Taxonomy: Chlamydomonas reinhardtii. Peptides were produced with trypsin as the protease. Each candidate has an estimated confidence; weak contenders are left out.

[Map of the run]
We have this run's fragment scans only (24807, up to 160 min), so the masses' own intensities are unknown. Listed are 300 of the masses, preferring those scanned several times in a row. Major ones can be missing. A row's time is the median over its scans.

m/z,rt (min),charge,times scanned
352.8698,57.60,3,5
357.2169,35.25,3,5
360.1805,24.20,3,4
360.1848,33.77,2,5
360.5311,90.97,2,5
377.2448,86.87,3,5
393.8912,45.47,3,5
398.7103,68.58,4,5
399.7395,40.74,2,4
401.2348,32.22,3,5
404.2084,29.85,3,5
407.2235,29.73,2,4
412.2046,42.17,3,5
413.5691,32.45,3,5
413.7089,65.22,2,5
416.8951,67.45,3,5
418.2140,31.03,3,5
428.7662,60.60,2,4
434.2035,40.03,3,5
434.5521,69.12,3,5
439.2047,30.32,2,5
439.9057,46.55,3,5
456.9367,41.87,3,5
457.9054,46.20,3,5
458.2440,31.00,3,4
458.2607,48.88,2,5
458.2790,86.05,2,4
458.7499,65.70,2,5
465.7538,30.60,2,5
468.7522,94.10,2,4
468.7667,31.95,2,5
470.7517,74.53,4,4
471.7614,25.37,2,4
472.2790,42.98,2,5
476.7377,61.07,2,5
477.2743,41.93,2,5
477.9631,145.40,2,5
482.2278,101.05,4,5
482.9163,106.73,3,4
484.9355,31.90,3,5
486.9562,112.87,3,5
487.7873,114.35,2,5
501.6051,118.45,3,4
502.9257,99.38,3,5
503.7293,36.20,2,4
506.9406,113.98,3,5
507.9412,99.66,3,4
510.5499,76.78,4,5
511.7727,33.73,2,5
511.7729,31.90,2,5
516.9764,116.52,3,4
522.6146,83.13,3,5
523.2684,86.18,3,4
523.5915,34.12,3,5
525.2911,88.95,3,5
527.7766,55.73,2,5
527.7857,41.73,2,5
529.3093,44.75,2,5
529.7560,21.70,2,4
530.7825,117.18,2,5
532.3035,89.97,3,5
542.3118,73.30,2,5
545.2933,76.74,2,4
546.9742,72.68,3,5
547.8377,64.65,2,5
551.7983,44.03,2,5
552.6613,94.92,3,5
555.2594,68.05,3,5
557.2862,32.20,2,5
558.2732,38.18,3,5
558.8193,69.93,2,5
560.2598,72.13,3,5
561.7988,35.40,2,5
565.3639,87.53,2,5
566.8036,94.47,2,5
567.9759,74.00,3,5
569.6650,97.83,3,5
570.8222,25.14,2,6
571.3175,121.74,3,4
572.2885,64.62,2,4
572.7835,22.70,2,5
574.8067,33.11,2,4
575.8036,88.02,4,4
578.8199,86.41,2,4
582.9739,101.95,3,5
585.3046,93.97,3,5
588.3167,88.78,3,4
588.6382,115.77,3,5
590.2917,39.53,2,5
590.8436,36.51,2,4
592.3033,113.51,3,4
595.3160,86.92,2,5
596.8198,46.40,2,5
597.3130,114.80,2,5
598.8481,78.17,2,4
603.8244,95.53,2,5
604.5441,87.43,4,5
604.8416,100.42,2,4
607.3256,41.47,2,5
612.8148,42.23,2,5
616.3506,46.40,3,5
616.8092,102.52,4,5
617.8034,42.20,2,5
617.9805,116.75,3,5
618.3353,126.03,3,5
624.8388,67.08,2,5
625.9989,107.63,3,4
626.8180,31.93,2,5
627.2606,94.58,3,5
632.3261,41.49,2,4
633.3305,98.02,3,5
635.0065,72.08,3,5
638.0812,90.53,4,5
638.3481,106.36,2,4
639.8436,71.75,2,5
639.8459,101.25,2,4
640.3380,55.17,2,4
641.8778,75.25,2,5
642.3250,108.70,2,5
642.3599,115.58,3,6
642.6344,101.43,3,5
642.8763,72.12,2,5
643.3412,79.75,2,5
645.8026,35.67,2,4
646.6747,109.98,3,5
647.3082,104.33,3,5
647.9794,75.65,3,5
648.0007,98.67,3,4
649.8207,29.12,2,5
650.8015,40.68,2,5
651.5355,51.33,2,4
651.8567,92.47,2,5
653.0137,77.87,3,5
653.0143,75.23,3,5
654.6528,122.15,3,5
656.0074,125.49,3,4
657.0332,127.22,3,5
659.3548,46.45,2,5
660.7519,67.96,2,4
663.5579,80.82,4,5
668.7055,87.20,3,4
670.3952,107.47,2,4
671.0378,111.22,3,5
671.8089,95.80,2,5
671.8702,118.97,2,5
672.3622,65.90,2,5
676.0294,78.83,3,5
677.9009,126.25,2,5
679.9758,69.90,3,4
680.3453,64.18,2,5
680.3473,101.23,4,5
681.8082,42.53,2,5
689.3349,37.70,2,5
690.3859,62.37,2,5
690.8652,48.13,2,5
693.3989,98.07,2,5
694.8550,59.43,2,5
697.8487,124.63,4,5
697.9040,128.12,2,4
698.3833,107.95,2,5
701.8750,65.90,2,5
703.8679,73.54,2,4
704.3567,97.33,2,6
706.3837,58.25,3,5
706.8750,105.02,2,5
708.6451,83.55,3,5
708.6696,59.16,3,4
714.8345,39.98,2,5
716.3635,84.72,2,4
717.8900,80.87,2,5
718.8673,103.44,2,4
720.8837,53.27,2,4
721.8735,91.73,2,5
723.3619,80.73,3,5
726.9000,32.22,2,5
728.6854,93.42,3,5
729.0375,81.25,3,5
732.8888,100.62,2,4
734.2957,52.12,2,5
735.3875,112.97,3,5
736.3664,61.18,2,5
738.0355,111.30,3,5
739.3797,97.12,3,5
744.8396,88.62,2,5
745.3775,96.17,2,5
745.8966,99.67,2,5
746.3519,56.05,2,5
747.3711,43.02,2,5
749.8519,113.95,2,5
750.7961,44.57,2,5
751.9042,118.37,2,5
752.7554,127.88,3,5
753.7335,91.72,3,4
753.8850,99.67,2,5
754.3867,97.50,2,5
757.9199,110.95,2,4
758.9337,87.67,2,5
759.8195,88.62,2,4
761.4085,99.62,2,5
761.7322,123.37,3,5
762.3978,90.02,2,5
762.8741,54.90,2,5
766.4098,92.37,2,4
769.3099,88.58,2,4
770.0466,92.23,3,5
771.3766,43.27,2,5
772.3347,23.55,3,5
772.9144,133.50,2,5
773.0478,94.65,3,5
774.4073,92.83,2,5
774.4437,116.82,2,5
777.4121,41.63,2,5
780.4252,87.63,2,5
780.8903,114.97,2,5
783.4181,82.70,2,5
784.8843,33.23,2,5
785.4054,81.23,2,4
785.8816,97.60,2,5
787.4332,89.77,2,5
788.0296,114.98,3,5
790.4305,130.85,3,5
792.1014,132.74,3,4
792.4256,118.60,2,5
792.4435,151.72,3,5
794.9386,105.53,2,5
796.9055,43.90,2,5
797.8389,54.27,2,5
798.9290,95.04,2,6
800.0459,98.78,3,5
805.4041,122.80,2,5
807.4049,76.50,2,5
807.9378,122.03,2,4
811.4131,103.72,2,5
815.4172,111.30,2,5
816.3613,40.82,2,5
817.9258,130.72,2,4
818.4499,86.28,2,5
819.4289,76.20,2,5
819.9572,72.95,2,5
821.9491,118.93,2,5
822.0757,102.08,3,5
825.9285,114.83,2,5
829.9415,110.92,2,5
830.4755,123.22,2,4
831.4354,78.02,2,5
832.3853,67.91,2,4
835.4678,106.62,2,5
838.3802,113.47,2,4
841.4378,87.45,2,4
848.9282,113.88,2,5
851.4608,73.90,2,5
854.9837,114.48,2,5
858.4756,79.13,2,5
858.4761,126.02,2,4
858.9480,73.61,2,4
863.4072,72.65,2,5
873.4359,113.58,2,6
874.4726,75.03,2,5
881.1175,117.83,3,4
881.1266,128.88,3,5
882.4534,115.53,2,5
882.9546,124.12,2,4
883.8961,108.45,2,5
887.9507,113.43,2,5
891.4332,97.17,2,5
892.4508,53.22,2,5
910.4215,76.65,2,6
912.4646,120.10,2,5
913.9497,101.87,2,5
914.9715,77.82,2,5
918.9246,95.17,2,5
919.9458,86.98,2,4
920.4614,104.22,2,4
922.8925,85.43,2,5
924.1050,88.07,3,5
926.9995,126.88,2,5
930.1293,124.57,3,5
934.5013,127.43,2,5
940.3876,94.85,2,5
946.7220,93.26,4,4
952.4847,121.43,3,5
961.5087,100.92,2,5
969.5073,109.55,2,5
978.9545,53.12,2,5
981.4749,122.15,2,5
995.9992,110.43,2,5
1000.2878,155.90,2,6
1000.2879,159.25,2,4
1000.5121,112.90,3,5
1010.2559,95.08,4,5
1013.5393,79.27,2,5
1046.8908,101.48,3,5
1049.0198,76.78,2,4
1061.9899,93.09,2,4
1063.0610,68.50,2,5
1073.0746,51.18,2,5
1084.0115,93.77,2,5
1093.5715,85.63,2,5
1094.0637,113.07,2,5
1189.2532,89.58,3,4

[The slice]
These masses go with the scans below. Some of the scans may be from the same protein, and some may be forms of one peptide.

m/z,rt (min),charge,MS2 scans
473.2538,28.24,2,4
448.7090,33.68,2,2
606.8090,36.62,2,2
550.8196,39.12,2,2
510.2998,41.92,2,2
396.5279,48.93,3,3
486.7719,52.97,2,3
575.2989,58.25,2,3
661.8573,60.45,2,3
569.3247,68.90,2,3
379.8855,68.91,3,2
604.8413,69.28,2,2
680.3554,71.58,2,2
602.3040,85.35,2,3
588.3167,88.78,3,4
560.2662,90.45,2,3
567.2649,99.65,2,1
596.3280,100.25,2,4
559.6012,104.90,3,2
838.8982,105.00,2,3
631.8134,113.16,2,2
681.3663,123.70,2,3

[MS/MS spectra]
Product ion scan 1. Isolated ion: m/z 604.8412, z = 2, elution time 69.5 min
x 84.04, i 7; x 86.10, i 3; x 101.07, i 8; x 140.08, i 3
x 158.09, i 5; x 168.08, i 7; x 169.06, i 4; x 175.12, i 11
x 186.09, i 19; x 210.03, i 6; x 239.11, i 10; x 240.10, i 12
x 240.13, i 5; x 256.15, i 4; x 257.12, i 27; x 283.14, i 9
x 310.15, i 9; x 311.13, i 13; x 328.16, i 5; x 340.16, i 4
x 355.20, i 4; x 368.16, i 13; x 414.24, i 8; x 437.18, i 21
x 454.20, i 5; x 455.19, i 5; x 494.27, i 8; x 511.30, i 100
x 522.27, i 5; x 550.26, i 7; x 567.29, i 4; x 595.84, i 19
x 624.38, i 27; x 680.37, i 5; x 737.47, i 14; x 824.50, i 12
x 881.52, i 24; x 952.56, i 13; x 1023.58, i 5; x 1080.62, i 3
Fragment ions: y1 175.12, y4 414.24, y5 511.30, y6 624.38, y7 737.47, y8 824.50, y9 881.52, y10 952.56, y12 1080.62, b2 186.09, b3 257.12, b4 328.16, y5-NH3 494.27, b2-H2O 168.08, b2-NH3 169.06, b3-H2O 239.11, b3-NH3 240.10, b4-H2O 310.15, b4-NH3 311.13, b5-NH3 368.16, b6-H2O 454.20, b6-NH3 455.19, b7-H2O 567.29, b8-H2O 680.37, a1 101.07, a2 158.09, parent-H2O++ 595.84, int(PAA) 240.13, Imm-Q-NH3 84.04, Imm-L/I 86.10
Peptide call: QGAAGSLLPPAAR, secure, 99%

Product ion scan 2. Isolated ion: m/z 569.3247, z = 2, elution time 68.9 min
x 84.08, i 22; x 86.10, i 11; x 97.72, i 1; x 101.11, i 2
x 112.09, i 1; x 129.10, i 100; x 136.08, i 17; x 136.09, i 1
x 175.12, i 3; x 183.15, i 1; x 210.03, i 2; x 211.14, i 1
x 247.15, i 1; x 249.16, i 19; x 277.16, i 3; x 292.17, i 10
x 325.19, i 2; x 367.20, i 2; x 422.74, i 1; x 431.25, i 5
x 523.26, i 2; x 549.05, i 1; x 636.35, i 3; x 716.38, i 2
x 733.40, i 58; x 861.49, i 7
Fragment ions: y1 175.12, y4 523.26, y5 636.35, y6 733.40, y6++ 367.20, y7 861.49, y7++ 431.25, b2 277.16, y6-NH3 716.38, y7-NH3++ 422.74, a2 249.16, int(PL-CO) 183.15, int(PL) 211.14, int(YK) 292.17, int(PLN) 325.19, Imm-K-NH3 84.08, Imm-L/I 86.10, Imm-K 101.11, Imm-R-NH3 112.09, Imm-Y 136.08
Peptide call: LYKPLNFSR, secure, 99%

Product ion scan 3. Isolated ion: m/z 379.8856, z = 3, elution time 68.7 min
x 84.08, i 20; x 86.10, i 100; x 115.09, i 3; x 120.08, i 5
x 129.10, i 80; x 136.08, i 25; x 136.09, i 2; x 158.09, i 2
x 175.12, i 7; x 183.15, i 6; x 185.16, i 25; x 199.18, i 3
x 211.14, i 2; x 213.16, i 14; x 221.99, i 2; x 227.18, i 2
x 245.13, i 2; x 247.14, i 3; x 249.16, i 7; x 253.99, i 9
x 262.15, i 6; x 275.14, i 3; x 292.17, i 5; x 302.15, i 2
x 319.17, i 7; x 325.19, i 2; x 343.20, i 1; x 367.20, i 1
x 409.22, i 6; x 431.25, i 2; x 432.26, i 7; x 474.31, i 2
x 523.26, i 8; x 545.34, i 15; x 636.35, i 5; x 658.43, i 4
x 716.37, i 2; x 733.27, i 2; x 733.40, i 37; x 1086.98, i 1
Same neutral mass as scan 2, in a different charge state and at about the same time. Recurring here: that scan's y1, y4, y5, y6, y6++ and y7++.
Fragment ions: y1 175.12, y2 262.15, y3 409.22, y4 523.26, y5 636.35, y6 733.40, y6++ 367.20, y7++ 431.25, y1-NH3 158.09, y2-NH3 245.13, y6-NH3 716.37, a2 249.16, int(PL-CO) 183.15, int(PL) 211.14, int(YK) 292.17, int(PLN) 325.19, Imm-K-NH3 84.08, Imm-L/I 86.10, Imm-F 120.08, Imm-Y 136.08
Peptide call: LYKPLNFSR, secure, 99%

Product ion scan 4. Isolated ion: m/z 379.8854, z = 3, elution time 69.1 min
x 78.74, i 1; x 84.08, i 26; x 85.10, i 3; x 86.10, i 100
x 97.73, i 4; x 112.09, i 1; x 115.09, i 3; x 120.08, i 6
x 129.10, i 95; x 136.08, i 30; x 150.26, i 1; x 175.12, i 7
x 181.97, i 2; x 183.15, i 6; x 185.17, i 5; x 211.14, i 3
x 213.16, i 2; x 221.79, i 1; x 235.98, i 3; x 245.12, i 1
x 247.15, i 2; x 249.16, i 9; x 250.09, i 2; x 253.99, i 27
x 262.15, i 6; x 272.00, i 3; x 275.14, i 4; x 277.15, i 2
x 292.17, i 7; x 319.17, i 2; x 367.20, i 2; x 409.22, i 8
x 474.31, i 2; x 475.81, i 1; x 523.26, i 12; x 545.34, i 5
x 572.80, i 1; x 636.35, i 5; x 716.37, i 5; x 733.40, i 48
The same neutral mass as scan 2, at another charge and at about the same time. Recurring here: that scan's b2, y1, y4, y5, y6 and y6++.
Fragment ions: y1 175.12, y2 262.15, y3 409.22, y4 523.26, y5 636.35, y6 733.40, y6++ 367.20, b2 277.15, y2-NH3 245.12, y6-NH3 716.37, a2 249.16, int(PL-CO) 183.15, int(PL) 211.14, int(YK) 292.17, Imm-K-NH3 84.08, Imm-L/I 86.10, Imm-R-NH3 112.09, Imm-F 120.08, Imm-Y 136.08
Peptide call: LYKPLNFSR, secure, 99%

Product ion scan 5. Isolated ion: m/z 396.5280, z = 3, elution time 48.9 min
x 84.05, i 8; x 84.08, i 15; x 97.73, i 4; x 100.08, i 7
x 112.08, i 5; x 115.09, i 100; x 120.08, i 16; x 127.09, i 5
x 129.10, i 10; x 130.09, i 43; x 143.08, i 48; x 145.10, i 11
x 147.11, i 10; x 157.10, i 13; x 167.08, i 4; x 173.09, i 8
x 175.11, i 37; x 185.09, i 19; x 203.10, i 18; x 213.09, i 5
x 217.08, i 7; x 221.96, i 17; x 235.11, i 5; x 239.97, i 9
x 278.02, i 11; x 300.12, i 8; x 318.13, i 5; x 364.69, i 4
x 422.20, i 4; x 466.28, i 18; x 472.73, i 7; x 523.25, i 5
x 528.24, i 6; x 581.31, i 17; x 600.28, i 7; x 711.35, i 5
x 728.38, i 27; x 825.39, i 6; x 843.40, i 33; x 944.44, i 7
Fragment ions: y1 147.11, y3 466.28, y4 581.31, y5 728.38, y5++ 364.69, y6 843.40, y6++ 422.20, y7 944.44, y7++ 472.73, y8++ 523.25, b2 143.08, y1-H2O 129.10, y1-NH3 130.09, y5-NH3 711.35, y6-H2O 825.39, a2 115.09, int(AT-CO) 145.10, int(AT) 173.09, int(TT-CO) 175.11, int(TT-H2O) 185.09, int(TT) 203.10, int(TD) 217.08, int(TTD-H2O) 300.12, int(TTD) 318.13, Imm-K-NH3 84.08, Imm-F 120.08
Peptide call: AATTDFDRYK, secure, 99%

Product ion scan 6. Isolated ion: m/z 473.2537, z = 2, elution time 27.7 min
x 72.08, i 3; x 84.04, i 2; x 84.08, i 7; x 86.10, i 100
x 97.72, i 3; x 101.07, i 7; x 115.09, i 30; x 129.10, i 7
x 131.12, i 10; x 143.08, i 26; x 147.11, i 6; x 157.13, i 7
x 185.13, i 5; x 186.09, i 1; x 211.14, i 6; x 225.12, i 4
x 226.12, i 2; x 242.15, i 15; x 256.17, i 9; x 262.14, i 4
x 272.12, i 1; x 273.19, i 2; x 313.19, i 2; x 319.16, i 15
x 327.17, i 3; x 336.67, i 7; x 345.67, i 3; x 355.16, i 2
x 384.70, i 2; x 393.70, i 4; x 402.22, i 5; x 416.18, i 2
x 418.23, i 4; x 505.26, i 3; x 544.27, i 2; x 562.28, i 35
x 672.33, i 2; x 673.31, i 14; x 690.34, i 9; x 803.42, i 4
Fragment ions: y1 147.11, y2 262.14, y3 319.16, y4 418.23, y5 505.26, y6 562.28, y7 690.34, y7++ 345.67, y8 803.42, y8++ 402.22, b2 143.08, b3 256.17, y1-H2O 129.10, y6-H2O 544.27, y7-H2O 672.33, y7-NH3 673.31, y7-H2O++ 336.67, y8-NH3++ 393.70, a2 115.09, int(AL-CO) 157.13, int(AL) 185.13, int(QG) 186.09, int(LQ) 242.15, int(VGD) 272.12, int(ALQ) 313.19, Imm-V 72.08, Imm-Q-NH3 84.04, Imm-K-NH3 84.08, Imm-L/I 86.10, Imm-Q 101.07
Peptide call: AALQGSVGDK, secure, 99%

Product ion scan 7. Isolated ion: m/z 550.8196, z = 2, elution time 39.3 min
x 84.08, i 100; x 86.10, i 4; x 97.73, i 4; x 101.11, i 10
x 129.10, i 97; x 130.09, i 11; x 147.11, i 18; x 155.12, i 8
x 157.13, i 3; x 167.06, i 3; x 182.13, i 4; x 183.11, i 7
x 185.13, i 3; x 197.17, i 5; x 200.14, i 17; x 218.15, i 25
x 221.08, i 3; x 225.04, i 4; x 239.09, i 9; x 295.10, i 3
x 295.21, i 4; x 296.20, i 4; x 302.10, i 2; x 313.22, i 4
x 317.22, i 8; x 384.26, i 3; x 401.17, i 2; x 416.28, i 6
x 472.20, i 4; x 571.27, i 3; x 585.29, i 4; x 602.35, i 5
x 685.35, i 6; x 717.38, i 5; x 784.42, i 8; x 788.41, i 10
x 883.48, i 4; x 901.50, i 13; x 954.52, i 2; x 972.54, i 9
Fragment ions: y1 147.11, y2 218.15, y3 317.22, y4 416.28, y6 602.35, y7 717.38, y8 788.41, y9 901.50, y10 972.54, b2 200.14, b3 313.22, b4 384.26, b7 685.35, b8 784.42, b9 883.48, b10 954.52, y1-H2O 129.10, y1-NH3 130.09, b2-H2O 182.13, b2-NH3 183.11, b3-H2O 295.21, b3-NH3 296.20, a1 101.11, int(AL-CO) 157.13, int(AL) 185.13, int(DAD) 302.10, int(DADV) 401.17, Imm-K-NH3 84.08, Imm-L/I 86.10
Peptide call: KALADADVVAK, secure, 99%

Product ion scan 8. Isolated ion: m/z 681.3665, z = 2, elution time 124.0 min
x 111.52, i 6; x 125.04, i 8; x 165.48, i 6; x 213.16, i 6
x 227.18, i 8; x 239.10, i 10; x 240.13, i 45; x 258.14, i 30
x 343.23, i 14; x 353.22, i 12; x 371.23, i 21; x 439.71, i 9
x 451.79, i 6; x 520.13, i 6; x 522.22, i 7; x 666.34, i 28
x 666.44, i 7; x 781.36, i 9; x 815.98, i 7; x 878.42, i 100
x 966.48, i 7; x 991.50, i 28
Fragment ions: y5 666.34, y6 781.36, y7 878.42, y7++ 439.71, y8 991.50, b3 258.14, b4 371.23, b3-H2O 240.13, b4-H2O 353.22, a4 343.23, int(VI) 213.16, int(IL) 227.18
Peptide call: ASVILPDFIAC(cam)R, probable, 90%

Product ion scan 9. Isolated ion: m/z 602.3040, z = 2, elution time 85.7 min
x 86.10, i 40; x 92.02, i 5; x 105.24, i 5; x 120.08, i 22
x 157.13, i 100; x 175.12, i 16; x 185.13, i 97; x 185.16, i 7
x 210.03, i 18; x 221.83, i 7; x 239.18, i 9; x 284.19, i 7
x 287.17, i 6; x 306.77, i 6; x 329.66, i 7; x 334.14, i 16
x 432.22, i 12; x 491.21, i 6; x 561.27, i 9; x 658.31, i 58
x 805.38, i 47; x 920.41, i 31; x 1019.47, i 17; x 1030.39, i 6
Fragment ions: y1 175.12, y3 432.22, y4 561.27, y5 658.31, y5++ 329.66, y6 805.38, y7 920.41, y8 1019.47, b2 185.13, b3 284.19, a2 157.13, Imm-L/I 86.10, Imm-F 120.08
Peptide call: ALVDFPEQER, secure, 99%

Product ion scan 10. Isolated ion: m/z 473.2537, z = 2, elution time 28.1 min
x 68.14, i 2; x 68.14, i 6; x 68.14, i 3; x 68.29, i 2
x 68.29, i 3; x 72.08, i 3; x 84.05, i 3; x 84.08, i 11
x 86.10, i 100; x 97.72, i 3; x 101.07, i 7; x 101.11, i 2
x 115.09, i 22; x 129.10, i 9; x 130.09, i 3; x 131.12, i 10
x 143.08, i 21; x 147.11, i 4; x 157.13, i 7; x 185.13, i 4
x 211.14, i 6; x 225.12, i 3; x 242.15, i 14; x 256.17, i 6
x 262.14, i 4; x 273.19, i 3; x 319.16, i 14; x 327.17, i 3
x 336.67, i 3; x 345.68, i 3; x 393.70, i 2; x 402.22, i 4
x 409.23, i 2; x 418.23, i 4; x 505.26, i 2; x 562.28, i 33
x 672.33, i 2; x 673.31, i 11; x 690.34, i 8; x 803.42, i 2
Same precursor as scan 6 and at about the same time. Recurring here: scan 6's y3, y4, y5, y6, y7, y7++, y8 and y8++.
Fragment ions: y1 147.11, y2 262.14, y3 319.16, y4 418.23, y5 505.26, y6 562.28, y7 690.34, y7++ 345.68, y8 803.42, y8++ 402.22, b2 143.08, b3 256.17, y1-H2O 129.10, y1-NH3 130.09, y7-H2O 672.33, y7-NH3 673.31, y7-H2O++ 336.67, a2 115.09, int(AL-CO) 157.13, int(AL) 185.13, int(LQ) 242.15, Imm-V 72.08, Imm-Q-NH3 84.05, Imm-K-NH3 84.08, Imm-L/I 86.10, Imm-Q 101.07, Imm-K 101.11
Peptide call: AALQGSVGDK, secure, 99%

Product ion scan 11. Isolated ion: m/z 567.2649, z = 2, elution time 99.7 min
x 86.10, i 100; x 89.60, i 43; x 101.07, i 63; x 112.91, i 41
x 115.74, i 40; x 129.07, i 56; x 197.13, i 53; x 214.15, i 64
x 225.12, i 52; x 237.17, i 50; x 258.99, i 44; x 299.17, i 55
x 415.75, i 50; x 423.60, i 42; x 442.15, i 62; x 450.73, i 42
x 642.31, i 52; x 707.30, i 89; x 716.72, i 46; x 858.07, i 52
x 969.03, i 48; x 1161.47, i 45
Fragment ions: none
Peptide call: no peptide assigned

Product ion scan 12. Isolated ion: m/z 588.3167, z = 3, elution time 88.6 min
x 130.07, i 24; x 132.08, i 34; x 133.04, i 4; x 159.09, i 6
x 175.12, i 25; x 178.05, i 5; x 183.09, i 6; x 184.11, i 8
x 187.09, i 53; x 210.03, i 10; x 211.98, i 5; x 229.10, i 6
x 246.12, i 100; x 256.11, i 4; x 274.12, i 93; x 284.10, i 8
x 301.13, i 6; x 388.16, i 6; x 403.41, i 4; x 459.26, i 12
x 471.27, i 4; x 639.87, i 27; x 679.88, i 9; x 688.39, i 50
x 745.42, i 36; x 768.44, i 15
Fragment ions: y1 175.12, y4 471.27, y7 768.44, y12++ 639.87, y13++ 688.39, y13+++ 459.26, y14++ 745.42, b2 274.12, b3 388.16, y13-NH3++ 679.88, b2-H2O 256.11, a2 246.12, int(WN) 301.13, Imm-W 159.09
Peptide call: SWNPPSGLRPLSPAQR, probable, 90%

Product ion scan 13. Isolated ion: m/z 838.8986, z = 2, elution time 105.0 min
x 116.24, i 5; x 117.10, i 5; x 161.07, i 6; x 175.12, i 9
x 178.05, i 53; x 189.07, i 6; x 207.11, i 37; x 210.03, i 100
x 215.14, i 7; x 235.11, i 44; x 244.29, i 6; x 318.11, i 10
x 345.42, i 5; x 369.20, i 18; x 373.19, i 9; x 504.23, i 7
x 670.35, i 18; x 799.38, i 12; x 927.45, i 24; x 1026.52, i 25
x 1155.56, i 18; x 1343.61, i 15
Fragment ions: y1 175.12, y3 369.20, y6 670.35, y7 799.38, y8 927.45, y9 1026.52, y10 1155.56, y12 1343.61, b2 235.11, b4-H2O 373.19, b5-H2O 504.23, a2 207.11, int(GM-CO) 161.07, int(GM) 189.07, int(GME) 318.11
Peptide call: SFVGMEVQEAMVGHR, secure, 99%

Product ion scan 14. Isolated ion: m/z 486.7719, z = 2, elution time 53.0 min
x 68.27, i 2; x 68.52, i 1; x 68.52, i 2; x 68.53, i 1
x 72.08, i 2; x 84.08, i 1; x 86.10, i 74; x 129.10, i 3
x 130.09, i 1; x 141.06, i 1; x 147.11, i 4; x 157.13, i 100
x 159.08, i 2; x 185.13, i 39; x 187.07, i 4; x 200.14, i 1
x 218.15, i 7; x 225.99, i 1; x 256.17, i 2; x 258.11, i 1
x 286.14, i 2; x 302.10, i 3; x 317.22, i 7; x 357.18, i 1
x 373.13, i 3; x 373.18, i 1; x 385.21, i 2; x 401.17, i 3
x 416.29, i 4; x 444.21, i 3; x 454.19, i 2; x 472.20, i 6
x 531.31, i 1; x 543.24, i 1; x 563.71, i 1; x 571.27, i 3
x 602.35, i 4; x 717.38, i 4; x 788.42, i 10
Compared with scan 7, the neutral mass is about 128.10 Da lighter. Shared peaks include scan 7's y1, y2, y3, y4, y6, y7 and y8. Moved by the same mass: that scan's b3 to 185.13 (b2 here), b4 to 256.17 (b3 here).
Fragment ions: y1 147.11, y2 218.15, y3 317.22, y4 416.29, y5 531.31, y6 602.35, y7 717.38, y8 788.42, b2 185.13, b3 256.17, y1-H2O 129.10, y1-NH3 130.09, y2-H2O 200.14, a2 157.13, int(AD-CO) 159.08, int(AD) 187.07, int(ADA) 258.11, int(ADV) 286.14, int(DAD) 302.10, int(ADAD) 373.13, int(ADVV) 385.21, int(DADV) 401.17, Imm-V 72.08, Imm-K-NH3 84.08, Imm-L/I 86.10
Peptide call: ALADADVVAK, secure, 99%

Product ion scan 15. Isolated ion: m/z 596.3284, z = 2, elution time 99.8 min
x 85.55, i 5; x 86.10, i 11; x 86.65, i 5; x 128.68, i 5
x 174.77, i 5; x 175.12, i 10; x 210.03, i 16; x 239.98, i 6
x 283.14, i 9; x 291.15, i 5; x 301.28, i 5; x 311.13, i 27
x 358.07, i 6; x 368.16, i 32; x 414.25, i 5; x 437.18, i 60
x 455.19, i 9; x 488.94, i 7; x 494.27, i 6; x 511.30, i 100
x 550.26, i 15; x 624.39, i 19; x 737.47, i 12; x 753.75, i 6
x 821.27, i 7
Compared with scan 1, the neutral mass is about 17.03 Da lighter. Shared peaks include scan 1's y1, y4, y5, y6 and y7. Shifted by that mass: scan 1's b4 to 311.13.
Fragment ions: y1 175.12, y4 414.25, y5 511.30, y6 624.39, y7 737.47, b4 311.13, b5 368.16, b6 455.19, y5-NH3 494.27, b6-H2O 437.18, b7-H2O 550.26, a4 283.14, Imm-L/I 86.10
Peptide call: (pyro)-QGAAGSLLPPAAR, secure, 99%

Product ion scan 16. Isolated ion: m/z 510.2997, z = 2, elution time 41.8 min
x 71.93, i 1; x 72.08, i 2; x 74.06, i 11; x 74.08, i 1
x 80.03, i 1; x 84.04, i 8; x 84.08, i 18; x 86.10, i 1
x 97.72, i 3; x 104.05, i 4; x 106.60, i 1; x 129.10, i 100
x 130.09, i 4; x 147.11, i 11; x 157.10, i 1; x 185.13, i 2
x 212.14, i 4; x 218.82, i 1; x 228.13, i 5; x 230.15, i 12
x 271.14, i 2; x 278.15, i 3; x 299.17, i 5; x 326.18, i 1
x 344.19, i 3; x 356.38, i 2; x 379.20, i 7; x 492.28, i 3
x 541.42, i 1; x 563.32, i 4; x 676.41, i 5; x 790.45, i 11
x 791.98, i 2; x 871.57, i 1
Fragment ions: y1 147.11, y2 278.15, y3 379.20, y4 492.28, y5 563.32, y6 676.41, y7 790.45, b2 230.15, b3 344.19, y1-H2O 129.10, y1-NH3 130.09, b2-H2O 212.14, b3-H2O 326.18, a1 74.06, int(NLA) 299.17, Imm-K-NH3 84.08, Imm-L/I 86.10, Imm-M 104.05
Peptide call: TKNLALTMK, secure, 99%

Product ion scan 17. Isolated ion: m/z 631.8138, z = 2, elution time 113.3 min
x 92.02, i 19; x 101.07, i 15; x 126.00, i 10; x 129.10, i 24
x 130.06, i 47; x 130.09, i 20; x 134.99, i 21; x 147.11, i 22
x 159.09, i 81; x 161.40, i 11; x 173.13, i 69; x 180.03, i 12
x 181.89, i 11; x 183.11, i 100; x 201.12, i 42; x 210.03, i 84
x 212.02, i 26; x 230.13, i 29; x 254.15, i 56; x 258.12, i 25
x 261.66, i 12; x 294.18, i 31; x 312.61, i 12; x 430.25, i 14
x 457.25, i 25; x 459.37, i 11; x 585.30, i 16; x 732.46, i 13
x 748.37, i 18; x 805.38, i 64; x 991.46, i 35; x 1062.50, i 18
Fragment ions: y1 147.11, y2 294.18, y3 457.25, y4 585.30, y5 748.37, y6 805.38, y7 991.46, y8 1062.50, b2 201.12, y1-H2O 129.10, y1-NH3 130.09, b2-H2O 183.11, b3-H2O 254.15, a2 173.13, int(AW-CO) 230.13, int(AW) 258.12, Imm-Q 101.07, Imm-W 159.09
Peptide call: LSAWGYQYFK, secure, 99%

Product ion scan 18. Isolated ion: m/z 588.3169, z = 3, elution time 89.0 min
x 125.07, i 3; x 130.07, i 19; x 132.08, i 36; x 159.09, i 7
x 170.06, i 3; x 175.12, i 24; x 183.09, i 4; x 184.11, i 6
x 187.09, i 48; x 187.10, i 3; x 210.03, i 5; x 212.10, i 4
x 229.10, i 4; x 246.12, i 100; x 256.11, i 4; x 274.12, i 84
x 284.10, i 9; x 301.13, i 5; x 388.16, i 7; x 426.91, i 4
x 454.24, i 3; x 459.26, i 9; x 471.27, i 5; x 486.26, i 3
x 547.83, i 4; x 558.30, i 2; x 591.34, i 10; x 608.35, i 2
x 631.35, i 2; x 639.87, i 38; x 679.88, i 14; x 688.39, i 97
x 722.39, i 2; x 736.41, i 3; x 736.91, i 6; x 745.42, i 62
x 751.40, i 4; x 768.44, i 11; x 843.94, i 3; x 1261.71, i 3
The same precursor as scan 12 and at about the same time. The peaks in common include that scan's b3, y1, y4, y7, y12++, y13++, y13+++ and y14++.
Fragment ions: y1 175.12, y4 471.27, y5 558.30, y7 768.44, y10++ 547.83, y11++ 591.34, y12++ 639.87, y13++ 688.39, y13+++ 459.26, y14++ 745.42, b2 274.12, b3 388.16, y4-NH3 454.24, y7-NH3 751.40, y12-NH3 1261.71, y12-NH3++ 631.35, y13-NH3++ 679.88, y14-H2O++ 736.41, y14-NH3++ 736.91, b2-H2O 256.11, a2 246.12, int(NP-CO) 184.11, int(NP) 212.10, int(WN) 301.13, int(PPSGLR) 608.35, Imm-W 159.09
Peptide call: SWNPPSGLRPLSPAQR, secure, 99%

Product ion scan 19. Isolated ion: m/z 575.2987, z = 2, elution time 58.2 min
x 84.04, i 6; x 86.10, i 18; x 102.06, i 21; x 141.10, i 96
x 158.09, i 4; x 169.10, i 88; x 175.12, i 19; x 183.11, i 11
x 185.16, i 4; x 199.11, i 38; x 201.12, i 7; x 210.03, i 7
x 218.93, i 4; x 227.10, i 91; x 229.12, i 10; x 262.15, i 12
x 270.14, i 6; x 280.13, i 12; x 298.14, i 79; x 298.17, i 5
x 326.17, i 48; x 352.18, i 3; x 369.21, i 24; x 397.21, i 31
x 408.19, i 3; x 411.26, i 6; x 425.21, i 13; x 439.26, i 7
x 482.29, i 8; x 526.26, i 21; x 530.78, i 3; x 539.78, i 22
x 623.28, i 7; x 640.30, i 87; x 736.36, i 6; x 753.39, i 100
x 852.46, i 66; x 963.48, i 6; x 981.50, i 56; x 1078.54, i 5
Fragment ions: y1 175.12, y2 262.15, y3 425.21, y4 526.26, y5 640.30, y6 753.39, y7 852.46, y8 981.50, y9 1078.54, y9++ 539.78, b2 169.10, b3 298.14, b4 397.21, y1-NH3 158.09, y3-NH3 408.19, y5-NH3 623.28, y6-NH3 736.36, y8-H2O 963.48, y9-H2O++ 530.78, b3-H2O 280.13, a2 141.10, a3 270.14, a4 369.21, int(PE-CO) 199.11, int(EV-CO) 201.12, int(PE) 227.10, int(EV) 229.12, int(PEV) 326.17, int(PEVI) 439.26, Imm-E-H2O 84.04, Imm-L/I 86.10, Imm-E 102.06
Peptide call: APEVINTYSR, secure, 99%

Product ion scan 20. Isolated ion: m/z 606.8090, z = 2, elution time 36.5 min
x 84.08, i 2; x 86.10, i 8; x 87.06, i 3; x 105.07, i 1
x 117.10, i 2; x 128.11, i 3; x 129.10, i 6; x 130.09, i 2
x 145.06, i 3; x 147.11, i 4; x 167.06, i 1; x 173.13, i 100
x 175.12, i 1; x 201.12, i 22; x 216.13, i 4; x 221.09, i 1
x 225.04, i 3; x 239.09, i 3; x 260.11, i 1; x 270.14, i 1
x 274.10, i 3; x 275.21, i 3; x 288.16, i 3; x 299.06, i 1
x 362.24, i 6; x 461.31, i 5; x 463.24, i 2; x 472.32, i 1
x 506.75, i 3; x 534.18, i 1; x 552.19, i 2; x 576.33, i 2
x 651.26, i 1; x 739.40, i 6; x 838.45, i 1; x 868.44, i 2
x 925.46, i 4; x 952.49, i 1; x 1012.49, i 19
Fragment ions: y1 147.11, y2 275.21, y3 362.24, y4 461.31, y5 576.33, y6 739.40, y7 868.44, y8 925.46, y8++ 463.24, y9 1012.49, y9++ 506.75, b2 201.12, b3 288.16, y1-H2O 129.10, y1-NH3 130.09, b3-H2O 270.14, a2 173.13, int(SG) 145.06, int(SK) 216.13, int(SGE) 274.10, Imm-K-NH3 84.08, Imm-L/I 86.10
Peptide call: SISGEYDVSKK, secure, 99%

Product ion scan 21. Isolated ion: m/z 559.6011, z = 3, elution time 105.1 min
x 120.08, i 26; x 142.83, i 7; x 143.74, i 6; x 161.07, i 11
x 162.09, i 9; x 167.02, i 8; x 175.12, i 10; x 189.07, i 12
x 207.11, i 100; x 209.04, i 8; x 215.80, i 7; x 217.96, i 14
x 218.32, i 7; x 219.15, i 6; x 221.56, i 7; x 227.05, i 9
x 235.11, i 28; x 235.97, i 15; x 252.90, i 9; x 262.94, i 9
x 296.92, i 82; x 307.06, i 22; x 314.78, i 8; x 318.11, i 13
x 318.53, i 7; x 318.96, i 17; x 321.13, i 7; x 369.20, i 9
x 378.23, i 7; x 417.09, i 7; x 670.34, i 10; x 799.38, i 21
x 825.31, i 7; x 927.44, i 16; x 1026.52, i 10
The same neutral mass as scan 13, in a different charge state and at about the same time. Recurring here: scan 13's b2, y1, y3, y6, y7, y8 and y9.
Fragment ions: y1 175.12, y3 369.20, y6 670.34, y7 799.38, y8 927.44, y9 1026.52, b2 235.11, a2 207.11, int(GM-CO) 161.07, int(GM) 189.07, int(GME) 318.11, Imm-F 120.08
Peptide call: SFVGMEVQEAMVGHR, secure, 99%

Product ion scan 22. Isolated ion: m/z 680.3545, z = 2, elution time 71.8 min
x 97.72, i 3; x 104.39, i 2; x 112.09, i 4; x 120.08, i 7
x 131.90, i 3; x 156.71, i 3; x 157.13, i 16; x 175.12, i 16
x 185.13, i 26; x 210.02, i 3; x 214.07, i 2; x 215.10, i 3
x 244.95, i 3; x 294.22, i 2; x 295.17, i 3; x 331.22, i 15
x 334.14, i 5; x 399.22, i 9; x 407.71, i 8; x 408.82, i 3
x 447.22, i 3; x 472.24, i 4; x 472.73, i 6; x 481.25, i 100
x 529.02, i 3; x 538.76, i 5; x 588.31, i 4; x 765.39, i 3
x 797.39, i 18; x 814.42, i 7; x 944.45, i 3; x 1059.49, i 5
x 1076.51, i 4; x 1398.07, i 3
Relative to scan 9, this peptide measures about 156.10 Da heavier. Recurring here: scan 9's b2 and y1. Moved by the same mass, divided by the ion's charge: scan 9's y5 to 814.42 (y6 here), y5++ to 407.71 (y6++ here), y7 to 1076.51 (y8 here).
Fragment ions: y1 175.12, y2 331.22, y6 814.42, y6++ 407.71, y7++ 481.25, y8 1076.51, y8++ 538.76, b2 185.13, b4 399.22, y6-NH3 797.39, y7-NH3 944.45, y7-H2O++ 472.24, y7-NH3++ 472.73, y8-NH3 1059.49, a2 157.13, int(VD) 215.10, Imm-R-NH3 112.09, Imm-F 120.08
Peptide call: ALVDFPEQERR, secure, 99%

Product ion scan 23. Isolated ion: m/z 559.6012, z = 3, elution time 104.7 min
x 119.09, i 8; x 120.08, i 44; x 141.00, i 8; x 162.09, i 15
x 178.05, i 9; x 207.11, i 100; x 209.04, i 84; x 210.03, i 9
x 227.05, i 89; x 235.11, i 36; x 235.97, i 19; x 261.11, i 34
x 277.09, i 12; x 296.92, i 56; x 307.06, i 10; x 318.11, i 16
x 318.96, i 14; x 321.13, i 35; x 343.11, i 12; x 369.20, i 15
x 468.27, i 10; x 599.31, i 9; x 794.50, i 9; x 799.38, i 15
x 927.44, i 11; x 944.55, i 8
The same precursor as scan 21 and at about the same time. Shared peaks include that scan's b2, y3, y7 and y8.
Fragment ions: y3 369.20, y4 468.27, y5 599.31, y7 799.38, y8 927.44, b2 235.11, a2 207.11, int(GME) 318.11, Imm-F 120.08
Peptide call: SFVGMEVQEAMVGHR, probable, 90%

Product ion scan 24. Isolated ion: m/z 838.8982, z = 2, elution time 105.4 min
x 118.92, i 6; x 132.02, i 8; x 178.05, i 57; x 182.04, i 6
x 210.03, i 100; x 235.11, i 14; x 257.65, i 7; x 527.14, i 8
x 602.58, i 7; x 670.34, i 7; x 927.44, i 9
The same neutral mass as scan 21, at another charge and at about the same time. Shared peaks include scan 21's b2, y6 and y8.
Fragment ions: y6 670.34, y8 927.44, b2 235.11
Peptide call: SFVGMEVQEAMVGHR, uncertain, 60%

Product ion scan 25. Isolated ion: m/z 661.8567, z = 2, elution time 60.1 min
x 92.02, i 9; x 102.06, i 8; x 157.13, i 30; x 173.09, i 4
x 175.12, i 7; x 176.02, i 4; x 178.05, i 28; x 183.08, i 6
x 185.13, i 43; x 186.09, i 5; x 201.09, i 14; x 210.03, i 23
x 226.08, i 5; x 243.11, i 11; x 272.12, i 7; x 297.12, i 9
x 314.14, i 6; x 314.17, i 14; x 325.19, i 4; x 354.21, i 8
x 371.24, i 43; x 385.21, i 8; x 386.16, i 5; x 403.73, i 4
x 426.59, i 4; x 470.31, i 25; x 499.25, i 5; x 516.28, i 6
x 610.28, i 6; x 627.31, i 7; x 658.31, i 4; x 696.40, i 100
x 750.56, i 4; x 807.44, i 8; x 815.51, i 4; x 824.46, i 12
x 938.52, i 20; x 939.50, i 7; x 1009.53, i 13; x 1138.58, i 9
Fragment ions: y1 175.12, y3 371.24, y4 470.31, y6 696.40, y7 824.46, y8 938.52, y9 1009.53, y10 1138.58, b2 185.13, b3 314.17, b4 385.21, b5 499.25, b6 627.31, y3-NH3 354.21, y7-NH3 807.44, y7-H2O++ 403.73, b6-NH3 610.28, a2 157.13, int(AE-CO) 173.09, int(AE-H2O) 183.08, int(AN) 186.09, int(AE) 201.09, int(NQ) 243.11, int(AEA) 272.12, int(AEAN) 386.16, Imm-E 102.06
Peptide call: LAEANQPEVPVR, secure, 99%

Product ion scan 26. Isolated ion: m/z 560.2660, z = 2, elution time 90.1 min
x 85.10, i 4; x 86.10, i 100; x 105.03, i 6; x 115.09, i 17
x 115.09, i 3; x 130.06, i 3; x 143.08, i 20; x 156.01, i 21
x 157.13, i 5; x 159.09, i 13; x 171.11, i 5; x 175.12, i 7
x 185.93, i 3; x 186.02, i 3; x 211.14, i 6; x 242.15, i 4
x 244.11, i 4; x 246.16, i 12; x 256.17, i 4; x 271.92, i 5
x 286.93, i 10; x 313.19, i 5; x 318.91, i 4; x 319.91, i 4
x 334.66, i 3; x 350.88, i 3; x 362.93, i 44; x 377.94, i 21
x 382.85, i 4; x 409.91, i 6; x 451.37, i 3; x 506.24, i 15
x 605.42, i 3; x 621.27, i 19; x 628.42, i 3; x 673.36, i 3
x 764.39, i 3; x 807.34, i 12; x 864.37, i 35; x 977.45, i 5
Fragment ions: y1 175.12, y2 246.16, y4 506.24, y5 621.27, y6 807.34, y7 864.37, y8 977.45, b2 143.08, b3 256.17, b4 313.19, a2 115.09, int(LG) 171.11, int(ALG) 242.15, int(GW) 244.11, Imm-L/I 86.10, Imm-W 159.09
Peptide call: AALGWDMEAR, secure, 99%

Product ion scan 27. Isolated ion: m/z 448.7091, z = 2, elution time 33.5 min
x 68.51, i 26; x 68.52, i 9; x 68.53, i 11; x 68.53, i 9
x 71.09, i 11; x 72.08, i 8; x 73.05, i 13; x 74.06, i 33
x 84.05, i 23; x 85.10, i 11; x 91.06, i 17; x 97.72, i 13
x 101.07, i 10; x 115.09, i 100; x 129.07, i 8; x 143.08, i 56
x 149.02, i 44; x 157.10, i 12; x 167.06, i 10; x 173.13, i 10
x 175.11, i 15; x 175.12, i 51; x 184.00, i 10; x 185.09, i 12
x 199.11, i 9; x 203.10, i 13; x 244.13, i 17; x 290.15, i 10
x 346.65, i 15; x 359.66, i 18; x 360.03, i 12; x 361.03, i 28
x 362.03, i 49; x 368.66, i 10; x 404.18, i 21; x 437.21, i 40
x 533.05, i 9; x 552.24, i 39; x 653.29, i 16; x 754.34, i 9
Against scan 5, this peptide measures about 291.16 Da lighter. The peaks in common include that scan's b2. Shifted by that mass: that scan's y3 to 175.12 (y1 here), y4 to 290.15 (y2 here), y5 to 437.21 (y3 here), y6 to 552.24 (y4 here), y7 to 653.29 (y5 here).
Fragment ions: y1 175.12, y2 290.15, y3 437.21, y4 552.24, y5 653.29, y6 754.34, b2 143.08, b3 244.13, y6-H2O++ 368.66, y7-H2O++ 404.18, a2 115.09, int(TT-CO) 175.11, int(TT-H2O) 185.09, int(TT) 203.10, Imm-T 74.06
Peptide call: AATTDFDR, secure, 99%

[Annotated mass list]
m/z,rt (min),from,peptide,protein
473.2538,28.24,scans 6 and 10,AALQGSVGDK,Uncharacterized protein (A8IS96)
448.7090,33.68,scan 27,AATTDFDR,Large ribosomal subunit protein eL14 domain-containing protein (A8IQE3)
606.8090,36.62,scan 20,SISGEYDVSKK,Uncharacterized protein (A0A2K3E4T1)
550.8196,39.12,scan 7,KALADADVVAK,Large ribosomal subunit protein eL14 domain-containing protein (A8IQE3)
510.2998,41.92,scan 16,TKNLALTMK,Uncharacterized protein (A8IS96)
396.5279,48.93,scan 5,AATTDFDRYK,Large ribosomal subunit protein eL14 domain-containing protein (A8IQE3)
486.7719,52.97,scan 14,ALADADVVAK,Large ribosomal subunit protein eL14 domain-containing protein (A8IQE3)
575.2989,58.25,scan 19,APEVINTYSR,Small ribosomal subunit protein uS19c (A0A2K3DHN0)
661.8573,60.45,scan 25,LAEANQPEVPVR,Uncharacterized protein (A8IS96)
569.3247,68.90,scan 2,LYKPLNFSR,Uncharacterized protein (A8IS96)
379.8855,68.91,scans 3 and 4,LYKPLNFSR,Uncharacterized protein (A8IS96)
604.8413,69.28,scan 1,QGAAGSLLPPAAR,Uncharacterized protein (A8IS96)
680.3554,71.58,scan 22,ALVDFPEQERR,Large ribosomal subunit protein eL14 domain-containing protein (A8IQE3)
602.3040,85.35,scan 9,ALVDFPEQER,Large ribosomal subunit protein eL14 domain-containing protein (A8IQE3)
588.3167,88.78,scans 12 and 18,SWNPPSGLRPLSPAQR,Uncharacterized protein (A8IS96)
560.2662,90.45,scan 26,AALGWDMEAR,Uncharacterized protein (A8IS96)
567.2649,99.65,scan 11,no label,-
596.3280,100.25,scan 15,(pyro)-QGAAGSLLPPAAR,Uncharacterized protein (A8IS96)
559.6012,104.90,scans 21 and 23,SFVGMEVQEAMVGHR,Small ribosomal subunit protein uS19c (A0A2K3DHN0)
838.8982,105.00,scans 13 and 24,SFVGMEVQEAMVGHR,Small ribosomal subunit protein uS19c (A0A2K3DHN0)
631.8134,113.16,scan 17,LSAWGYQYFK,Uncharacterized protein (A0A2K3DPT3)
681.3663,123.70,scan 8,ASVILPDFIAC(cam)R,Small ribosomal subunit protein uS19c (A0A2K3DHN0)

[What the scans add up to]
- Scans 1, 2, 3, 4, 6, 10, 12, 15, 16, 18, 25 and 26: 7 peptides of Uncharacterized protein (CHLRE_16g684950v5, A8IS96). These scans cover residues 18-33, 37-45, 52-72, 85-94 and 110-132 of its 132 residues.
- Scans 5, 7, 9, 14, 22 and 27: 6 peptides of Large ribosomal subunit protein eL14 domain-containing protein (CHLRE_17g701200v5, A8IQE3). These scans cover residues 36-46, 73-83 and 100-109 of its 137 residues.
- Scans 8, 13, 19, 21 and 23: 3 peptides of Small ribosomal subunit protein uS19c (CHLRE_08g375250v5, A0A2K3DHN0). These scans cover residues 40-61 and 69-83 of its 116 residues. Scan 24 may belong here too.